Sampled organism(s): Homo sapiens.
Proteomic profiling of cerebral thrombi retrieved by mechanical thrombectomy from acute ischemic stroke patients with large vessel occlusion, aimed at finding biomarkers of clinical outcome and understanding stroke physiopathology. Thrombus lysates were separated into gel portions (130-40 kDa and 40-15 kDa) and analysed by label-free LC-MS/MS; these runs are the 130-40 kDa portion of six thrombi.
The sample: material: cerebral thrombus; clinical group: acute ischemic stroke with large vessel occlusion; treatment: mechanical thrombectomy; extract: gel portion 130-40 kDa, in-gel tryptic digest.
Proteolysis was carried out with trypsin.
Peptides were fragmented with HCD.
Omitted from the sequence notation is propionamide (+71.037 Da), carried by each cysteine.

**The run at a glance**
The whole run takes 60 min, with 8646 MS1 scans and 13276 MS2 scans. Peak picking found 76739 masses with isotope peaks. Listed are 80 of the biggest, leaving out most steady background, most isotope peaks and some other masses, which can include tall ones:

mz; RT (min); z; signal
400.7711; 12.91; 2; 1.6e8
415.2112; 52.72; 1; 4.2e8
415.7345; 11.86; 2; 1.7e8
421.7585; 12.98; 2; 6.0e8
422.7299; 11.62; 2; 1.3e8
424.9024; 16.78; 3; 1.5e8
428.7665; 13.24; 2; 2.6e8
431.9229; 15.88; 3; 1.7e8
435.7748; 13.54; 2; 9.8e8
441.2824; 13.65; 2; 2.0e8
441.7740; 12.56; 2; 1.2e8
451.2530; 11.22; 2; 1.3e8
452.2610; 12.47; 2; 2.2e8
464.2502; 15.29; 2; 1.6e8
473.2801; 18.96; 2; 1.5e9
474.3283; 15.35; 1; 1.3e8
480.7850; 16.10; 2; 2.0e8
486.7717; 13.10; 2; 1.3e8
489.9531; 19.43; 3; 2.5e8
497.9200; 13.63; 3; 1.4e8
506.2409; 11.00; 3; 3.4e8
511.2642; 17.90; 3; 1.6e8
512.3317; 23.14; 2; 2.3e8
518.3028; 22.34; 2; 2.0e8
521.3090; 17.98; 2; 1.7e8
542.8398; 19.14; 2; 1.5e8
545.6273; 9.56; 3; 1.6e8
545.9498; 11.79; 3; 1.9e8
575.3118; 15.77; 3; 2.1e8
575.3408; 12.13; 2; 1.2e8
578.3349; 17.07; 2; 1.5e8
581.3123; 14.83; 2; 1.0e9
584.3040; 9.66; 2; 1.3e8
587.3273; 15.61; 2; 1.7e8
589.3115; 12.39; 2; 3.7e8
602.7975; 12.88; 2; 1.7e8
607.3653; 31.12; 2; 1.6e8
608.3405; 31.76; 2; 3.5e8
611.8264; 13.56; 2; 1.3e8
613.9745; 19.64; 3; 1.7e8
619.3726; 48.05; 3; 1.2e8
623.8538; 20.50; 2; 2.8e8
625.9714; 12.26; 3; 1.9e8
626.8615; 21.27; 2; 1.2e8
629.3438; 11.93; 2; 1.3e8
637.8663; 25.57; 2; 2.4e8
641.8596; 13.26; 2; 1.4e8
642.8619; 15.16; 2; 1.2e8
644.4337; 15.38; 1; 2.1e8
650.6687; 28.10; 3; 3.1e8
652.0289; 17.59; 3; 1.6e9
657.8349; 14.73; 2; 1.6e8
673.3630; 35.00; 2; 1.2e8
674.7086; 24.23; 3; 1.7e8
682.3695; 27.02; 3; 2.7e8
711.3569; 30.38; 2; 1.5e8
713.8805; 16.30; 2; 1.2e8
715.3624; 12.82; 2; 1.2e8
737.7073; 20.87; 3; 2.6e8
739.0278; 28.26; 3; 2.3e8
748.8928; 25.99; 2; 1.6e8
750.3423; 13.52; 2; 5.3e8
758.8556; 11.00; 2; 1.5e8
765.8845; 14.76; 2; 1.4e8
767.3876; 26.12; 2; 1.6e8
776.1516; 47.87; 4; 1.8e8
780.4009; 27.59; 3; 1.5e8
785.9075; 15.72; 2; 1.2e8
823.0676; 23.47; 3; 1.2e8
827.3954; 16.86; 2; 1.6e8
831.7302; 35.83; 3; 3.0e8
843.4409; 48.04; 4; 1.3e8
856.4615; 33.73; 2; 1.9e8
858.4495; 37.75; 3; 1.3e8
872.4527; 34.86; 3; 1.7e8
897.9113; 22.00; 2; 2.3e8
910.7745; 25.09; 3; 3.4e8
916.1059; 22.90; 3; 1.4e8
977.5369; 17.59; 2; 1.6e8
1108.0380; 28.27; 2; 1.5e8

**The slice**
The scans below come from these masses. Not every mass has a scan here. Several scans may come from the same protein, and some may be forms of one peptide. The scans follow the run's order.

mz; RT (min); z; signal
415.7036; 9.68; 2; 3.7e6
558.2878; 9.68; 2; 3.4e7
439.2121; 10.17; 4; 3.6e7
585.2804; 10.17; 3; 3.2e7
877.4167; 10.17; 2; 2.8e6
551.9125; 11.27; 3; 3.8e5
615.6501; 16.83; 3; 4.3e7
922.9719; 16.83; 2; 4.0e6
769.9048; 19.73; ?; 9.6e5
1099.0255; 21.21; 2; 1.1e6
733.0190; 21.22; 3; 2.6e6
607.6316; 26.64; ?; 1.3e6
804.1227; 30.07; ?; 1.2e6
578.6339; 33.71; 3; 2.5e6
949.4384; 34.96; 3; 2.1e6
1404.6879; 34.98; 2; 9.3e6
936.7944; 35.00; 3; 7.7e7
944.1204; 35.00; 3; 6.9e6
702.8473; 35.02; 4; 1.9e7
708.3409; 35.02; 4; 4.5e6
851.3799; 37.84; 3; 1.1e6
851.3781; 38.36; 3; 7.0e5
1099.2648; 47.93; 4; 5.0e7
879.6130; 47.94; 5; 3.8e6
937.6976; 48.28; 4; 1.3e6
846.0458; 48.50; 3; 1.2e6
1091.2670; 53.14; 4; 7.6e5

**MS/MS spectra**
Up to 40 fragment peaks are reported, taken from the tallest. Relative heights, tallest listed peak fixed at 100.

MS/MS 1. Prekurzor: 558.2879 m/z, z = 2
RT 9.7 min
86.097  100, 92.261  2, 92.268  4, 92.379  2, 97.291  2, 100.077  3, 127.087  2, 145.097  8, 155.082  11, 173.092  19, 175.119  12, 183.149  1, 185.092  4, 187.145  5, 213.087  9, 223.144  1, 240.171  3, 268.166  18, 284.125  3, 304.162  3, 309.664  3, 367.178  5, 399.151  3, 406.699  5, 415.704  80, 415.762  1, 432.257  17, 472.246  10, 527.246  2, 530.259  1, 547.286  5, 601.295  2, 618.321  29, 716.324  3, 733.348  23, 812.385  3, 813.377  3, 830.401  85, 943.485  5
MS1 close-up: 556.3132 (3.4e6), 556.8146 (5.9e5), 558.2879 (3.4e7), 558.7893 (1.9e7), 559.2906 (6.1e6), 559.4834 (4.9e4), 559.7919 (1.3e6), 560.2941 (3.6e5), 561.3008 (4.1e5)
Fragment ions: immonium L/I 86.097, a2 145.097, b2-H2O 155.082, b2 173.092, y1 175.119, PD-CO internal 185.092, PD internal 213.087, b3-H2O 268.166, PDA internal 284.125, y2 304.162, y5²⁺ 309.664, y6²⁺ 367.178, PDAD internal 399.151, y7-H2O²⁺ 406.699, y7²⁺ 415.704, y3 432.257, y8²⁺ 472.246, PDADK internal 527.246, y4-NH3 530.259, y4 547.286, y5-NH3 601.295, y5 618.321, y6-NH3 716.324, y6 733.348, y7-H2O 812.385, y7-NH3 813.377, y7 830.401, y8 943.485
Peptide candidates:
* ATLPDADKER	confident, 99%

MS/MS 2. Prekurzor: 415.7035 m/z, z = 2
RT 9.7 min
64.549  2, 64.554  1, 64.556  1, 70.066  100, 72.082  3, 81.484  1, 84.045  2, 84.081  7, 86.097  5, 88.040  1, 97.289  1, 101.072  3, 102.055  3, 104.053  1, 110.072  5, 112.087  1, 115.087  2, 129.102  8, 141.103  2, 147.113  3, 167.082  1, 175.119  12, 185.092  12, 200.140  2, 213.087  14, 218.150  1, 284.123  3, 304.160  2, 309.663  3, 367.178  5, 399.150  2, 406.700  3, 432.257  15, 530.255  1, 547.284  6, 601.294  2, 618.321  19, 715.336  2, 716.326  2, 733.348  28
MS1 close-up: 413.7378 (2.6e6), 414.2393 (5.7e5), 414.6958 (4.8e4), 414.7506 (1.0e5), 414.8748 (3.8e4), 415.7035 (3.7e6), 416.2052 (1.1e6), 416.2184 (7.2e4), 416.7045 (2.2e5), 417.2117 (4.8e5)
Compared with scan 1, this peptide measures about 285.17 Da lighter. The two peak together, so the shorter may have broken off the longer in the ion source. Recurring here: scan 1's y1, y2, y3, y4, y5, y5²⁺, y6 and y6²⁺.
Fragment ions: immonium P 70.066, immonium E-H2O 84.045, immonium K-NH3 84.081, immonium D 88.040, immonium E 102.055, immonium R-NH3 112.087, y1 175.119, a2 185.092, b2 213.087, b3 284.123, y2 304.160, y5²⁺ 309.663, y6²⁺ 367.178, b4 399.150, p-H2O²⁺ 406.700, y3 432.257, y4-NH3 530.255, y4 547.284, y5-NH3 601.294, y5 618.321, y6-H2O 715.336, y6-NH3 716.326, y6 733.348
Peptide candidates:
* PDADKER	confident, 99%

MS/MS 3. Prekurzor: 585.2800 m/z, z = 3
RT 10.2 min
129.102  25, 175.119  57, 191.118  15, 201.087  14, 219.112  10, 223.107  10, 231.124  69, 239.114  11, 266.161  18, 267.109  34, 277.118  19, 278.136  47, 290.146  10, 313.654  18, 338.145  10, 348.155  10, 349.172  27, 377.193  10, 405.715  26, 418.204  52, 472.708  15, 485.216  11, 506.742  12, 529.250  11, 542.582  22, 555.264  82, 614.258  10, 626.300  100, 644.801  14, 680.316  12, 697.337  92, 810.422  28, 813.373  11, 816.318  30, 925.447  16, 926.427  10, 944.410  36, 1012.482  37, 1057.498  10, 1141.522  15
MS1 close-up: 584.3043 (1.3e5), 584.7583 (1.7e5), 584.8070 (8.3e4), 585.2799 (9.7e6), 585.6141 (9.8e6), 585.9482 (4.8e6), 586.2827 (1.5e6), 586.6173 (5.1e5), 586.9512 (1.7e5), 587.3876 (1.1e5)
Fragment ions: y1 175.119, AF-CO internal 191.118, EA internal 201.087, AF internal 219.112, HE-CO internal 239.114, b2 266.161, HE internal 267.109, FE internal 277.118, y4²⁺ 278.136, y2 290.146, y5²⁺ 313.654, HEA internal 338.145, EAF internal 348.155, y6²⁺ 349.172, b3-H2O 377.193, y7²⁺ 405.715, y3 418.204, b8²⁺ 472.708, HEAF internal 485.216, y9²⁺ 506.742, b9²⁺ 529.250, y14³⁺ 542.582, y4 555.264, y5 626.300, y11²⁺ 644.801, y12²⁺ 680.316, y6 697.337, y7 810.422, y14²⁺ 813.373, y8 925.447, b8 944.410, y9 1012.482, b9 1057.498, y10 1141.522
Peptide candidates:
* KHEAFESDLAAHQDR	confident, 99%

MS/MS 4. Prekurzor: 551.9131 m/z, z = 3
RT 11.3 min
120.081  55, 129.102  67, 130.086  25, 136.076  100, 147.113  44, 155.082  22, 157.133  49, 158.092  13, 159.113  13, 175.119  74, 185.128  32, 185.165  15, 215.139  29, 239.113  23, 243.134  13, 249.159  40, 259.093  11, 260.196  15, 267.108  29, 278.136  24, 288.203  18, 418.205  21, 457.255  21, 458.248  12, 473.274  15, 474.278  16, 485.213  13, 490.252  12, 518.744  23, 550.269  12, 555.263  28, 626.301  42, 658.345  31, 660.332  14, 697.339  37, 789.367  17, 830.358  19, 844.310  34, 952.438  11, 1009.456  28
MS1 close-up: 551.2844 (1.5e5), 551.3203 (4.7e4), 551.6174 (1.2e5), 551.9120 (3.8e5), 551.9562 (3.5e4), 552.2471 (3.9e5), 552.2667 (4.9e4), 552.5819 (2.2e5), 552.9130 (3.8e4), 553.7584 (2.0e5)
Against scan 3, this peptide measures about 100.10 Da lighter. The peaks in common include scan 3's y1, y3, y4, y4²⁺, y5 and y6. Shifted by that mass: scan 3's b8 to 844.310 (b7 here).
Fragment ions: immonium F 120.081, y1-NH3 158.092, y1 175.119, a2 239.113, b2 267.108, y4²⁺ 278.136, y3 418.205, b4 485.213, y4 555.263, y5 626.301, y6 697.339, b7 844.310
Peptide candidates:
* HEAFES[+27.9949]DLAAHQDR	fairly confident, 85%
* something else	doubtful, 15%

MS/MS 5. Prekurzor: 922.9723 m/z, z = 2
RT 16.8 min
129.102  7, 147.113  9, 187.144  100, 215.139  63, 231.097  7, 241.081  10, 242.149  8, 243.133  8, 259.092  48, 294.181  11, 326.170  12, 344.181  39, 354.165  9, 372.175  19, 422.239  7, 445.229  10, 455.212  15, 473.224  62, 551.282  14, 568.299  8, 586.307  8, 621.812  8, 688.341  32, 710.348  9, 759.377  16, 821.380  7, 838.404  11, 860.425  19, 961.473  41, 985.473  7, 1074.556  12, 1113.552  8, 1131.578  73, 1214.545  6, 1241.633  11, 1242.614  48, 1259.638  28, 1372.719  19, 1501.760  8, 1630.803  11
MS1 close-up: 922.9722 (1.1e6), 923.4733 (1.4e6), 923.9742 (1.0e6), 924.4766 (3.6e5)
Fragment ions: y1-H2O 129.102, y1 147.113, a2 187.144, b2 215.139, EE-CO internal 231.097, EE-H2O internal 241.081, IQ internal 242.149, IE internal 243.133, EE internal 259.092, y2 294.181, b3-H2O 326.170, b3 344.181, IEE-H2O internal 354.165, IEE internal 372.175, y3 422.239, a4 445.229, b4-H2O 455.212, b4 473.224, y4 551.282, b5-H2O 568.299, b5 586.307, y11-NH3²⁺ 621.812, y5 688.341, y6 759.377, y7 860.425, y8 961.473, y9 1074.556, y10 1131.578, y11-H2O 1241.633, y11-NH3 1242.614, y11 1259.638, y12 1372.719, y13 1501.760, y14 1630.803
Peptide candidates:
* TIEEIQGLTTAHEQFK	confident, 99%

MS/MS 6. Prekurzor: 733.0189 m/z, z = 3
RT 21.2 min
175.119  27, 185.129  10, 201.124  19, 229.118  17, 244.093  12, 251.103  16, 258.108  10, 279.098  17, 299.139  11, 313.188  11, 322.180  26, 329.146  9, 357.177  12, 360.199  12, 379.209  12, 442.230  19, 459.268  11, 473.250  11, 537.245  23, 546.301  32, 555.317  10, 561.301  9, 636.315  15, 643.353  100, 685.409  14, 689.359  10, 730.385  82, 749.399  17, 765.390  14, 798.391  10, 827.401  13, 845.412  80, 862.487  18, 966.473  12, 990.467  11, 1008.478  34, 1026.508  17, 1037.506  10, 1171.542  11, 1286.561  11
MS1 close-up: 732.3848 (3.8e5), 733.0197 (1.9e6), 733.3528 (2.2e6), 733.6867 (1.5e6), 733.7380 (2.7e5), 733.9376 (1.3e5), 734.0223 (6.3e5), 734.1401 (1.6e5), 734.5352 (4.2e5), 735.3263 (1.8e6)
Fragment ions: y1 175.119, b2 185.129, LD-CO internal 201.124, LD internal 229.118, NE internal 244.093, DY-CO internal 251.103, QE internal 258.108, DY internal 279.098, b3 313.188, y6²⁺ 322.180, AQE internal 329.146, ELN internal 357.177, y3 360.199, b4 442.230, y4 459.268, y5 546.301, b5 555.317, y6 643.353, y7 730.385, y8-H2O 827.401, y8 845.412, y9-H2O 990.467, y9 1008.478, b9 1026.508, y10 1171.542, y11 1286.561
Peptide candidates:
* IAQELNELDYYDSPSVNAR	confident, 99%

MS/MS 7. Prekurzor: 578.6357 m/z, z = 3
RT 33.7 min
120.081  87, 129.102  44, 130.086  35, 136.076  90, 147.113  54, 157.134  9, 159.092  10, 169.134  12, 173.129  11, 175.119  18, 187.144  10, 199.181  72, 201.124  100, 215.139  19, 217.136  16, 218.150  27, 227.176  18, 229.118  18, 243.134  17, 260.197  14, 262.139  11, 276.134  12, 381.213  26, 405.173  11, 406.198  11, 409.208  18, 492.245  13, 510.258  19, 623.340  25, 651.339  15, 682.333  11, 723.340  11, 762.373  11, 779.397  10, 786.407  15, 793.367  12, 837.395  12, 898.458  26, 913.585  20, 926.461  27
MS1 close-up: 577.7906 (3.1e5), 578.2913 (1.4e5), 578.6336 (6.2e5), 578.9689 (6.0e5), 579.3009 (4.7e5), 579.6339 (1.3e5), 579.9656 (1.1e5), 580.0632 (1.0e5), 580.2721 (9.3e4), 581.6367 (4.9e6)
Fragment ions: y1-H2O 129.102, y1-NH3 130.086, immonium Y 136.076, y1 147.113, TI-CO internal 187.144, a2 199.181, y2-NH3 201.124, TI internal 215.139, y2 218.150, b2 227.176, LE internal 243.134, y3 381.213, YLE internal 406.198, y4-H2O 492.245, y4 510.258, y5 623.340, y6 786.407
Peptide candidates:
* LLETIDQLYLEYAK + a sodium ion in place of a proton (+21.982 Da) (site open)	fairly confident, 90%

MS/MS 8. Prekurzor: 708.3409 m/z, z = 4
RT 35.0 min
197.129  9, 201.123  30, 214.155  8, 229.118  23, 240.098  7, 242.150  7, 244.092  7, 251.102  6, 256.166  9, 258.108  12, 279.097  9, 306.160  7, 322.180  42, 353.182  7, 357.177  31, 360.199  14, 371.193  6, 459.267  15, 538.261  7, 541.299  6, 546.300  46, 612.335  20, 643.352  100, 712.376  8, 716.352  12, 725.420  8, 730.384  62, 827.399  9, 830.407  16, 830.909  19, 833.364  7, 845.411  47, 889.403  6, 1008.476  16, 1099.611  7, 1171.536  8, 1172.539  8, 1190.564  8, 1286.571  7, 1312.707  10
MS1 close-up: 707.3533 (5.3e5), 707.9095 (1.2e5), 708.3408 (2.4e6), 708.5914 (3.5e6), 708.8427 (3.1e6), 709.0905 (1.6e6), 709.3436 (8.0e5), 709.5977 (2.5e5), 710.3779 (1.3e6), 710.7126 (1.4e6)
Relative to scan 6, the neutral mass is about 633.30 Da heavier. Shared peaks include scan 6's y5, y6, y6²⁺, y7, y8, y9, y10 and y11.
Fragment ions: a2 201.123, QI-CO internal 214.155, b2 229.118, EQ-H2O internal 240.098, QI internal 242.150, DY-CO internal 251.102, IAA internal 256.166, EQ internal 258.108, DY internal 279.097, y6²⁺ 322.180, EQI-H2O internal 353.182, b3 357.177, y3 360.199, EQI internal 371.193, y4 459.267, b5 541.299, y5 546.300, b6 612.335, y6 643.352, y7-H2O 712.376, b7 725.420, y7 730.384, y8-H2O 827.399, y8 845.411, y15²⁺ 889.403, y9 1008.476, y10 1171.536, y21-NH3²⁺ 1172.539, y11 1286.571
Peptide candidates:
* VEQIAAIAQELNELDYYDSPSVNAR with a sodium ion in place of a proton (+21.982 Da); the site is not settled	fairly confident, 90%

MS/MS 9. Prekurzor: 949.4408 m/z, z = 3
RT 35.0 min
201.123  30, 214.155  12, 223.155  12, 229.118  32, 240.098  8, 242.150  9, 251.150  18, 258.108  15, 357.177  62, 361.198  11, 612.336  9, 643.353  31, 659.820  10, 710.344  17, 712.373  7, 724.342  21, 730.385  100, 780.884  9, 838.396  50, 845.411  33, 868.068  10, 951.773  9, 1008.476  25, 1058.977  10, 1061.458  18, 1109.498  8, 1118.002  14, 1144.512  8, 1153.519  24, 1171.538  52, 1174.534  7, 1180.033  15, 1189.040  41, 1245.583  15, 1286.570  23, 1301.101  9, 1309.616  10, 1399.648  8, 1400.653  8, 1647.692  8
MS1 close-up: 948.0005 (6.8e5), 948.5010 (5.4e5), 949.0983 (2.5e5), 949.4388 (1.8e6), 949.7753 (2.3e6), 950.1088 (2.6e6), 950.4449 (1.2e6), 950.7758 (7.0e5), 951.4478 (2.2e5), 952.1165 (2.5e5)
Relative to scan 8, the neutral mass is about 15.97 Da heavier. The peaks in common include scan 8's b3, b6, y6, y7, y8, y9, y10 and y11.
Fragment ions: a2 201.123, QI-CO internal 214.155, b2 229.118, EQ-H2O internal 240.098, QI internal 242.150, EQ internal 258.108, b3 357.177, b6 612.336, y6 643.353, y7-H2O 712.373, y7 730.385, y8 845.411, y9 1008.476, y18²⁺ 1061.458, y19²⁺ 1118.002, y20-H2O²⁺ 1144.512, y20²⁺ 1153.519, y10 1171.538, y21-H2O²⁺ 1180.033, y21²⁺ 1189.040, y22²⁺ 1245.583, y11 1286.570, y23-NH3²⁺ 1301.101, y23²⁺ 1309.616, y12 1399.648, y12 iso1 1400.653
Peptide candidates:
* VEQIAAIAQELNELDYYDSPSVNAR, carrying a calcium ion in place of two protons (+37.947 Da) at an undetermined site	fairly confident, 90%

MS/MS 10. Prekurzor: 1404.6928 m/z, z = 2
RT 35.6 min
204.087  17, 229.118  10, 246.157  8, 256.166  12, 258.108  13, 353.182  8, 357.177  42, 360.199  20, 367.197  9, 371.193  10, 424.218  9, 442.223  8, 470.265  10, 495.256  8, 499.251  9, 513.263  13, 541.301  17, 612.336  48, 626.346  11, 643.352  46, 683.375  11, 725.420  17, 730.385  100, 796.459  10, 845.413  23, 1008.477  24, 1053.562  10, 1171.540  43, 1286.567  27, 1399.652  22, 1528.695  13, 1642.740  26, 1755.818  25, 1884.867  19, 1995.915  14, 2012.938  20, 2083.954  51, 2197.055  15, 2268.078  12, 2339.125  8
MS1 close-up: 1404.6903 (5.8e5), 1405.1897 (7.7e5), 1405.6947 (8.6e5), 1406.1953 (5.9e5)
Relative to scan 8, this peptide measures about 21.96 Da lighter. Recurring here: that scan's b7, y3, y6, y7, y8, y9, y10 and y11.
Fragment ions: b2 229.118, y2 246.157, IAA internal 256.166, EQ internal 258.108, EQI-H2O internal 353.182, b3 357.177, y3 360.199, EQI internal 371.193, b4 470.265, b5 541.301, b6 612.336, y6 643.352, b7 725.420, y7 730.385, b8 796.459, y8 845.413, y9 1008.477, b10 1053.562, y10 1171.540, y11 1286.567, y12 1399.652, y13 1528.695, y14 1642.740, y15 1755.818, y16 1884.867, y17-NH3 1995.915, y17 2012.938, y18 2083.954, y19 2197.055, y20 2268.078, y21 2339.125
Peptide candidates:
* VEQIAAIAQELNELDYYDSPSVNAR	confident, 99%

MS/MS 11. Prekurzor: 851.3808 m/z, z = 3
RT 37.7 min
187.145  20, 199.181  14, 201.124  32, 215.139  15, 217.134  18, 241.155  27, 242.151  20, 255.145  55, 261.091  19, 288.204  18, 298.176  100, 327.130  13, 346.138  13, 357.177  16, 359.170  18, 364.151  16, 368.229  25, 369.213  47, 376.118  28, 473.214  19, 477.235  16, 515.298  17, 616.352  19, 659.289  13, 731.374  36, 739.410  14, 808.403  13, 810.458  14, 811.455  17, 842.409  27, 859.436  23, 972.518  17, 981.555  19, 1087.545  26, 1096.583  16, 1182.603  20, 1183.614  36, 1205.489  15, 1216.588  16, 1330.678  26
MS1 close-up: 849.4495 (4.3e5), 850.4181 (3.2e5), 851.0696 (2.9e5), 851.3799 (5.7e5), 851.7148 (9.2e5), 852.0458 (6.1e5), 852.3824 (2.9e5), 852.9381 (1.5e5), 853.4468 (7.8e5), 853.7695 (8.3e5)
Fragment ions: y2 255.145, DTF-H2O internal 346.138, DLQ internal 357.177, PFN internal 359.170, DTF internal 364.151, y3 368.229, MED internal 376.118, PFNN internal 473.214, DTFI internal 477.235, y4 515.298, y5 616.352, y6 731.374, y7-NH3 842.409, y7 859.436, y8 972.518, y9 1087.545, y10 1216.588
Peptide candidates:
* AAPFNNWM[+15.9949]EGAMEDLQDTFIVH	leaning, 65%
* AAPFNNWMEGAM[+15.9949]EDLQDTFIVH	doubtful, 20%
Same sequence; the site is what is uncertain.

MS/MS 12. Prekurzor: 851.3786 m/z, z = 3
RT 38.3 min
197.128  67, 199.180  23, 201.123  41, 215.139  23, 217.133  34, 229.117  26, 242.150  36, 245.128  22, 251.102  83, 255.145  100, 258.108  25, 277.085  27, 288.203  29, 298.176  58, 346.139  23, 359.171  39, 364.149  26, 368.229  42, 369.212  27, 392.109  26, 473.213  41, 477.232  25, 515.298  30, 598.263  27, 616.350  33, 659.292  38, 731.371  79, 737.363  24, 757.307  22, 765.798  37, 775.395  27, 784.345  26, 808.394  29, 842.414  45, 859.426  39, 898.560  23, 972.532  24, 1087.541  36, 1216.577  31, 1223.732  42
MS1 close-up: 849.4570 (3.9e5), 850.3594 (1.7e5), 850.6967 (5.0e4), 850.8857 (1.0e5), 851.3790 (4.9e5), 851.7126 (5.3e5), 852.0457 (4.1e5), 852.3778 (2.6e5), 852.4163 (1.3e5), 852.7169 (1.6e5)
Fragment ions: y2 255.145, EGA internal 258.108, DTF-H2O internal 346.139, PFN internal 359.171, DTF internal 364.149, y3 368.229, PFNN internal 473.213, DTFI internal 477.232, y4 515.298, b6-NH3 598.263, y5 616.350, PFNNW internal 659.292, y6 731.371, b7-NH3 784.345, y7 859.426, y9 1087.541, y10 1216.577
Peptide candidates:
* AAPFNNWM[+15.9949]EGAMEDLQDTFIVH	tentative, 50%
* AAPFNNWMEGAM[+15.9949]EDLQDTFIVH	tentative, 40%
Same sequence; the site is what is uncertain.

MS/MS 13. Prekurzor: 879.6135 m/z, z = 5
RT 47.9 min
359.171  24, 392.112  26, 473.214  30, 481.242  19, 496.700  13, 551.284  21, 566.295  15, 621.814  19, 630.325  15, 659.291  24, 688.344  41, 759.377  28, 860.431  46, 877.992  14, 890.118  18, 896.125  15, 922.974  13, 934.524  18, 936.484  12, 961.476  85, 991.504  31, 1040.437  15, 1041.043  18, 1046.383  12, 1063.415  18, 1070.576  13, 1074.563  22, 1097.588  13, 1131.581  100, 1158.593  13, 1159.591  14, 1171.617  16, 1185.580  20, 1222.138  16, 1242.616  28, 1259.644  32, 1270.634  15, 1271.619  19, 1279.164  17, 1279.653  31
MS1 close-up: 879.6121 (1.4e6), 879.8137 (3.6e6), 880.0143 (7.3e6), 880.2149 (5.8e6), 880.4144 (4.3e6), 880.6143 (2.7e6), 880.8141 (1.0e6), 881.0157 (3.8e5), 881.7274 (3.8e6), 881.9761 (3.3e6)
Relative to scan 5, the neutral mass is about 2549.10 Da heavier. Recurring here: that scan's y4, y5, y6, y7, y8, y9, y10 and y11.
Fragment ions: PFN internal 359.171, M[+15.9949]ED internal 392.112, PFNN internal 473.214, y8²⁺ 481.242, y4 551.284, y10²⁺ 566.295, y11-NH3²⁺ 621.814, y11²⁺ 630.325, PFNNW internal 659.291, y5 688.344, y6 759.377, y7 860.431, y16²⁺ 922.974, y8 961.476, y17²⁺ 991.504, y18²⁺ 1041.043, y9 1074.563, y19²⁺ 1097.588, y10 1131.581, y11-NH3 1242.616, y11 1259.644, y22-NH3²⁺ 1270.634, y22²⁺ 1279.164
Peptide candidates:
* AAPFNNWM[+15.9949]EGAM[+15.9949]EDLQDTFIVHTIEEIQGLTTAHEQFK	fairly confident, 90%

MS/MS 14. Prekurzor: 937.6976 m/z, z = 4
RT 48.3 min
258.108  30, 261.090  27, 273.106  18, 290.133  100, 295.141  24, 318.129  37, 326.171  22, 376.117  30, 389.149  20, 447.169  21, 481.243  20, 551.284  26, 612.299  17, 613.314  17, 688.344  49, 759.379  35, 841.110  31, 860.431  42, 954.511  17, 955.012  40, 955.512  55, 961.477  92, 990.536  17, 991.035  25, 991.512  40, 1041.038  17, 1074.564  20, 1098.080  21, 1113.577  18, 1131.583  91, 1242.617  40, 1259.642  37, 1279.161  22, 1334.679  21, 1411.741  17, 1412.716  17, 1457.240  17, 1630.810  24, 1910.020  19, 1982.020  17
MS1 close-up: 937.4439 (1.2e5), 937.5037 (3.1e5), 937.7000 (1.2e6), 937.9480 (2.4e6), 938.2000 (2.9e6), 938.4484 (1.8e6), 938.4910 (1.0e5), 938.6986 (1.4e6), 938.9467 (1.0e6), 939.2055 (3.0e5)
Relative to scan 5, the neutral mass is about 1902.83 Da heavier. The peaks in common include scan 5's y5, y6, y7, y8, y9, y10, y11 and y14.
Fragment ions: EQ internal 258.108, ME internal 261.090, a2 290.133, b2 318.129, MED internal 376.117, MEGA internal 389.149, b3 447.169, y8²⁺ 481.243, y4 551.284, y5 688.344, y6 759.379, y7 860.431, y8 961.477, y17²⁺ 991.512, y18²⁺ 1041.038, y9 1074.564, y10-H2O 1113.577, y10 1131.583, y11-NH3 1242.617, y11 1259.642, y22²⁺ 1279.161, y23-NH3²⁺ 1334.679, y25²⁺ 1457.240, y14 1630.810, y17 1982.020
Peptide candidates:
* WMEGAMEDLQDTFIVHTIEEIQGLTTAHEQFK	fairly confident, 90%

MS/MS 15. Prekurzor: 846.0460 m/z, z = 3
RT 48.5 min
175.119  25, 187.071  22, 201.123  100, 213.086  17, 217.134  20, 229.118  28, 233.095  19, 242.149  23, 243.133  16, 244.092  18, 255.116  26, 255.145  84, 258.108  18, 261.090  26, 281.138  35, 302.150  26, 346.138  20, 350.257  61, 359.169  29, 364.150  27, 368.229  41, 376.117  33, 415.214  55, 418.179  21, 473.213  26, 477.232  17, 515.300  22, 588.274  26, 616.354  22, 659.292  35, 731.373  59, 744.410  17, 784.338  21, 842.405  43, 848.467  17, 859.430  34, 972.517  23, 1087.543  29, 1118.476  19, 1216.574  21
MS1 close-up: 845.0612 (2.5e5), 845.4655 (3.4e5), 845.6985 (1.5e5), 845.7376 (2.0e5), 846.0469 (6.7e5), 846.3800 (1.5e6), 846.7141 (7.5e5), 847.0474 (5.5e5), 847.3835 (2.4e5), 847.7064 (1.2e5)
Fragment ions: y2 255.145, EGA internal 258.108, DTF-H2O internal 346.138, PFN internal 359.169, DTF internal 364.150, y3 368.229, MED internal 376.117, PFNN internal 473.213, DTFI internal 477.232, y4 515.300, y5 616.354, PFNNW internal 659.292, y6 731.373, b7-NH3 784.338, y7-NH3 842.405, y7 859.430, y8 972.517, y9 1087.543, b10 1118.476, y10 1216.574
Peptide candidates:
* AAPFNNWMEGAMEDLQDTFIVH	fairly confident, 90%

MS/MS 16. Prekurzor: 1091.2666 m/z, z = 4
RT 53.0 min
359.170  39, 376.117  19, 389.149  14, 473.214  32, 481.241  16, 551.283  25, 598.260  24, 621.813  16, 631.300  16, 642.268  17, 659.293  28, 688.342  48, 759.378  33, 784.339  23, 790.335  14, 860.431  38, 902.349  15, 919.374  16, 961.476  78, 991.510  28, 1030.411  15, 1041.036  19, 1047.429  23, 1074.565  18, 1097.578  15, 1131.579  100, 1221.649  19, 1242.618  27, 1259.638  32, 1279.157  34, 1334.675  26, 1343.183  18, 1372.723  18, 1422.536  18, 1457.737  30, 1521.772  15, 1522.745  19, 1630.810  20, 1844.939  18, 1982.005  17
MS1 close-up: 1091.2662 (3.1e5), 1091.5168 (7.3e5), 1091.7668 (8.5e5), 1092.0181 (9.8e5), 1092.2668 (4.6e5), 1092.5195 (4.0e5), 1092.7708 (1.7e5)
Relative to scan 13, this peptide measures about 31.99 Da lighter. The peaks in common include that scan's y8²⁺, y9, y10, y11, y17²⁺, y18²⁺, y19²⁺ and y22²⁺.
Fragment ions: PFN internal 359.170, MED internal 376.117, MEGA internal 389.149, PFNN internal 473.214, y8²⁺ 481.241, y4 551.283, b6-NH3 598.260, y11-NH3²⁺ 621.813, PFNNW internal 659.293, y5 688.342, y6 759.378, b7-NH3 784.339, PFNNWM internal 790.335, y7 860.431, y8 961.476, y17²⁺ 991.510, y18²⁺ 1041.036, y9 1074.565, y19²⁺ 1097.578, y10 1131.579, y21²⁺ 1221.649, y11-NH3 1242.618, y11 1259.638, y22²⁺ 1279.157, y23-NH3²⁺ 1334.675, y23²⁺ 1343.183, y12 1372.723, y26²⁺ 1521.772, y14 1630.810, y16 1844.939, y17 1982.005
Peptide candidates:
* AAPFNNWMEGAMEDLQDTFIVHTIEEIQGLTTAHEQFK	fairly confident, 90%

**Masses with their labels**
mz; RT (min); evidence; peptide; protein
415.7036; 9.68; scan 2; PDADKER; ACTN1
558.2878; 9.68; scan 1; ATLPDADKER; ACTN1
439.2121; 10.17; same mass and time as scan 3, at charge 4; KHEAFESDLAAHQDR; ACTN1 (or a close relative)
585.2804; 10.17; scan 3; KHEAFESDLAAHQDR; ACTN1 (or a close relative)
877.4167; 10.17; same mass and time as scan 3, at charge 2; KHEAFESDLAAHQDR; ACTN1 (or a close relative)
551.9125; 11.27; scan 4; HEAFES[+27.9949]DLAAHQDR; ACTN1 (or a close relative)
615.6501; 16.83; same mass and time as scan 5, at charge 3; TIEEIQGLTTAHEQFK; ACTN1
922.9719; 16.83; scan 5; TIEEIQGLTTAHEQFK; ACTN1
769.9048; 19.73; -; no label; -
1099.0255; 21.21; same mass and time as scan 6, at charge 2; IAQELNELDYYDSPSVNAR; ACTN1
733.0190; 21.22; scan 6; IAQELNELDYYDSPSVNAR; ACTN1
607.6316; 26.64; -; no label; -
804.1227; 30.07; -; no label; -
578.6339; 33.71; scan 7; LLETIDQLYLEYAK with a sodium ion in place of a proton (+21.982 Da) (unlocalised); ACTN1
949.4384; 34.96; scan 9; VEQIAAIAQELNELDYYDSPSVNAR + a calcium ion in place of two protons (+37.947 Da) (site open); ACTN1
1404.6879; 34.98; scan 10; VEQIAAIAQELNELDYYDSPSVNAR; ACTN1
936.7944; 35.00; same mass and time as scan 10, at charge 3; VEQIAAIAQELNELDYYDSPSVNAR; ACTN1
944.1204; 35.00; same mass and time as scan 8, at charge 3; VEQIAAIAQELNELDYYDSPSVNAR with a sodium ion in place of a proton (+21.982 Da) (unlocalised); ACTN1
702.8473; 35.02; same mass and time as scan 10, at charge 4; VEQIAAIAQELNELDYYDSPSVNAR; ACTN1
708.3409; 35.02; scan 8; VEQIAAIAQELNELDYYDSPSVNAR, carrying a sodium ion in place of a proton (+21.982 Da) at an undetermined site; ACTN1
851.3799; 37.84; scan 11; AAPFNNWM[+15.9949]EGAMEDLQDTFIVH (site uncertain); ACTN1
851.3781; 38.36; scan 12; AAPFNNWM[+15.9949]EGAMEDLQDTFIVH (site uncertain); ACTN1
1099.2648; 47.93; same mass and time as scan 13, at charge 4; AAPFNNWM[+15.9949]EGAM[+15.9949]EDLQDTFIVHTIEEIQGLTTAHEQFK; ACTN1
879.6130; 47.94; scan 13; AAPFNNWM[+15.9949]EGAM[+15.9949]EDLQDTFIVHTIEEIQGLTTAHEQFK; ACTN1
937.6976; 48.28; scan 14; WMEGAMEDLQDTFIVHTIEEIQGLTTAHEQFK; ACTN1
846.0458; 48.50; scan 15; AAPFNNWMEGAMEDLQDTFIVH; ACTN1
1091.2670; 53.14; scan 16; AAPFNNWMEGAMEDLQDTFIVHTIEEIQGLTTAHEQFK; ACTN1

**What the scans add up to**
- Scans 1, 2, 3, 4, 5, 6, 7, 8, 9, 10, 11, 12, 13, 14, 15 and 16: 11 peptides of Alpha-actinin-1 (ACTN1, P12814). These scans cover residues 436-475, 503-516 and 518-565 of its 892 residues. 2 of the peptides could also come from a close relative.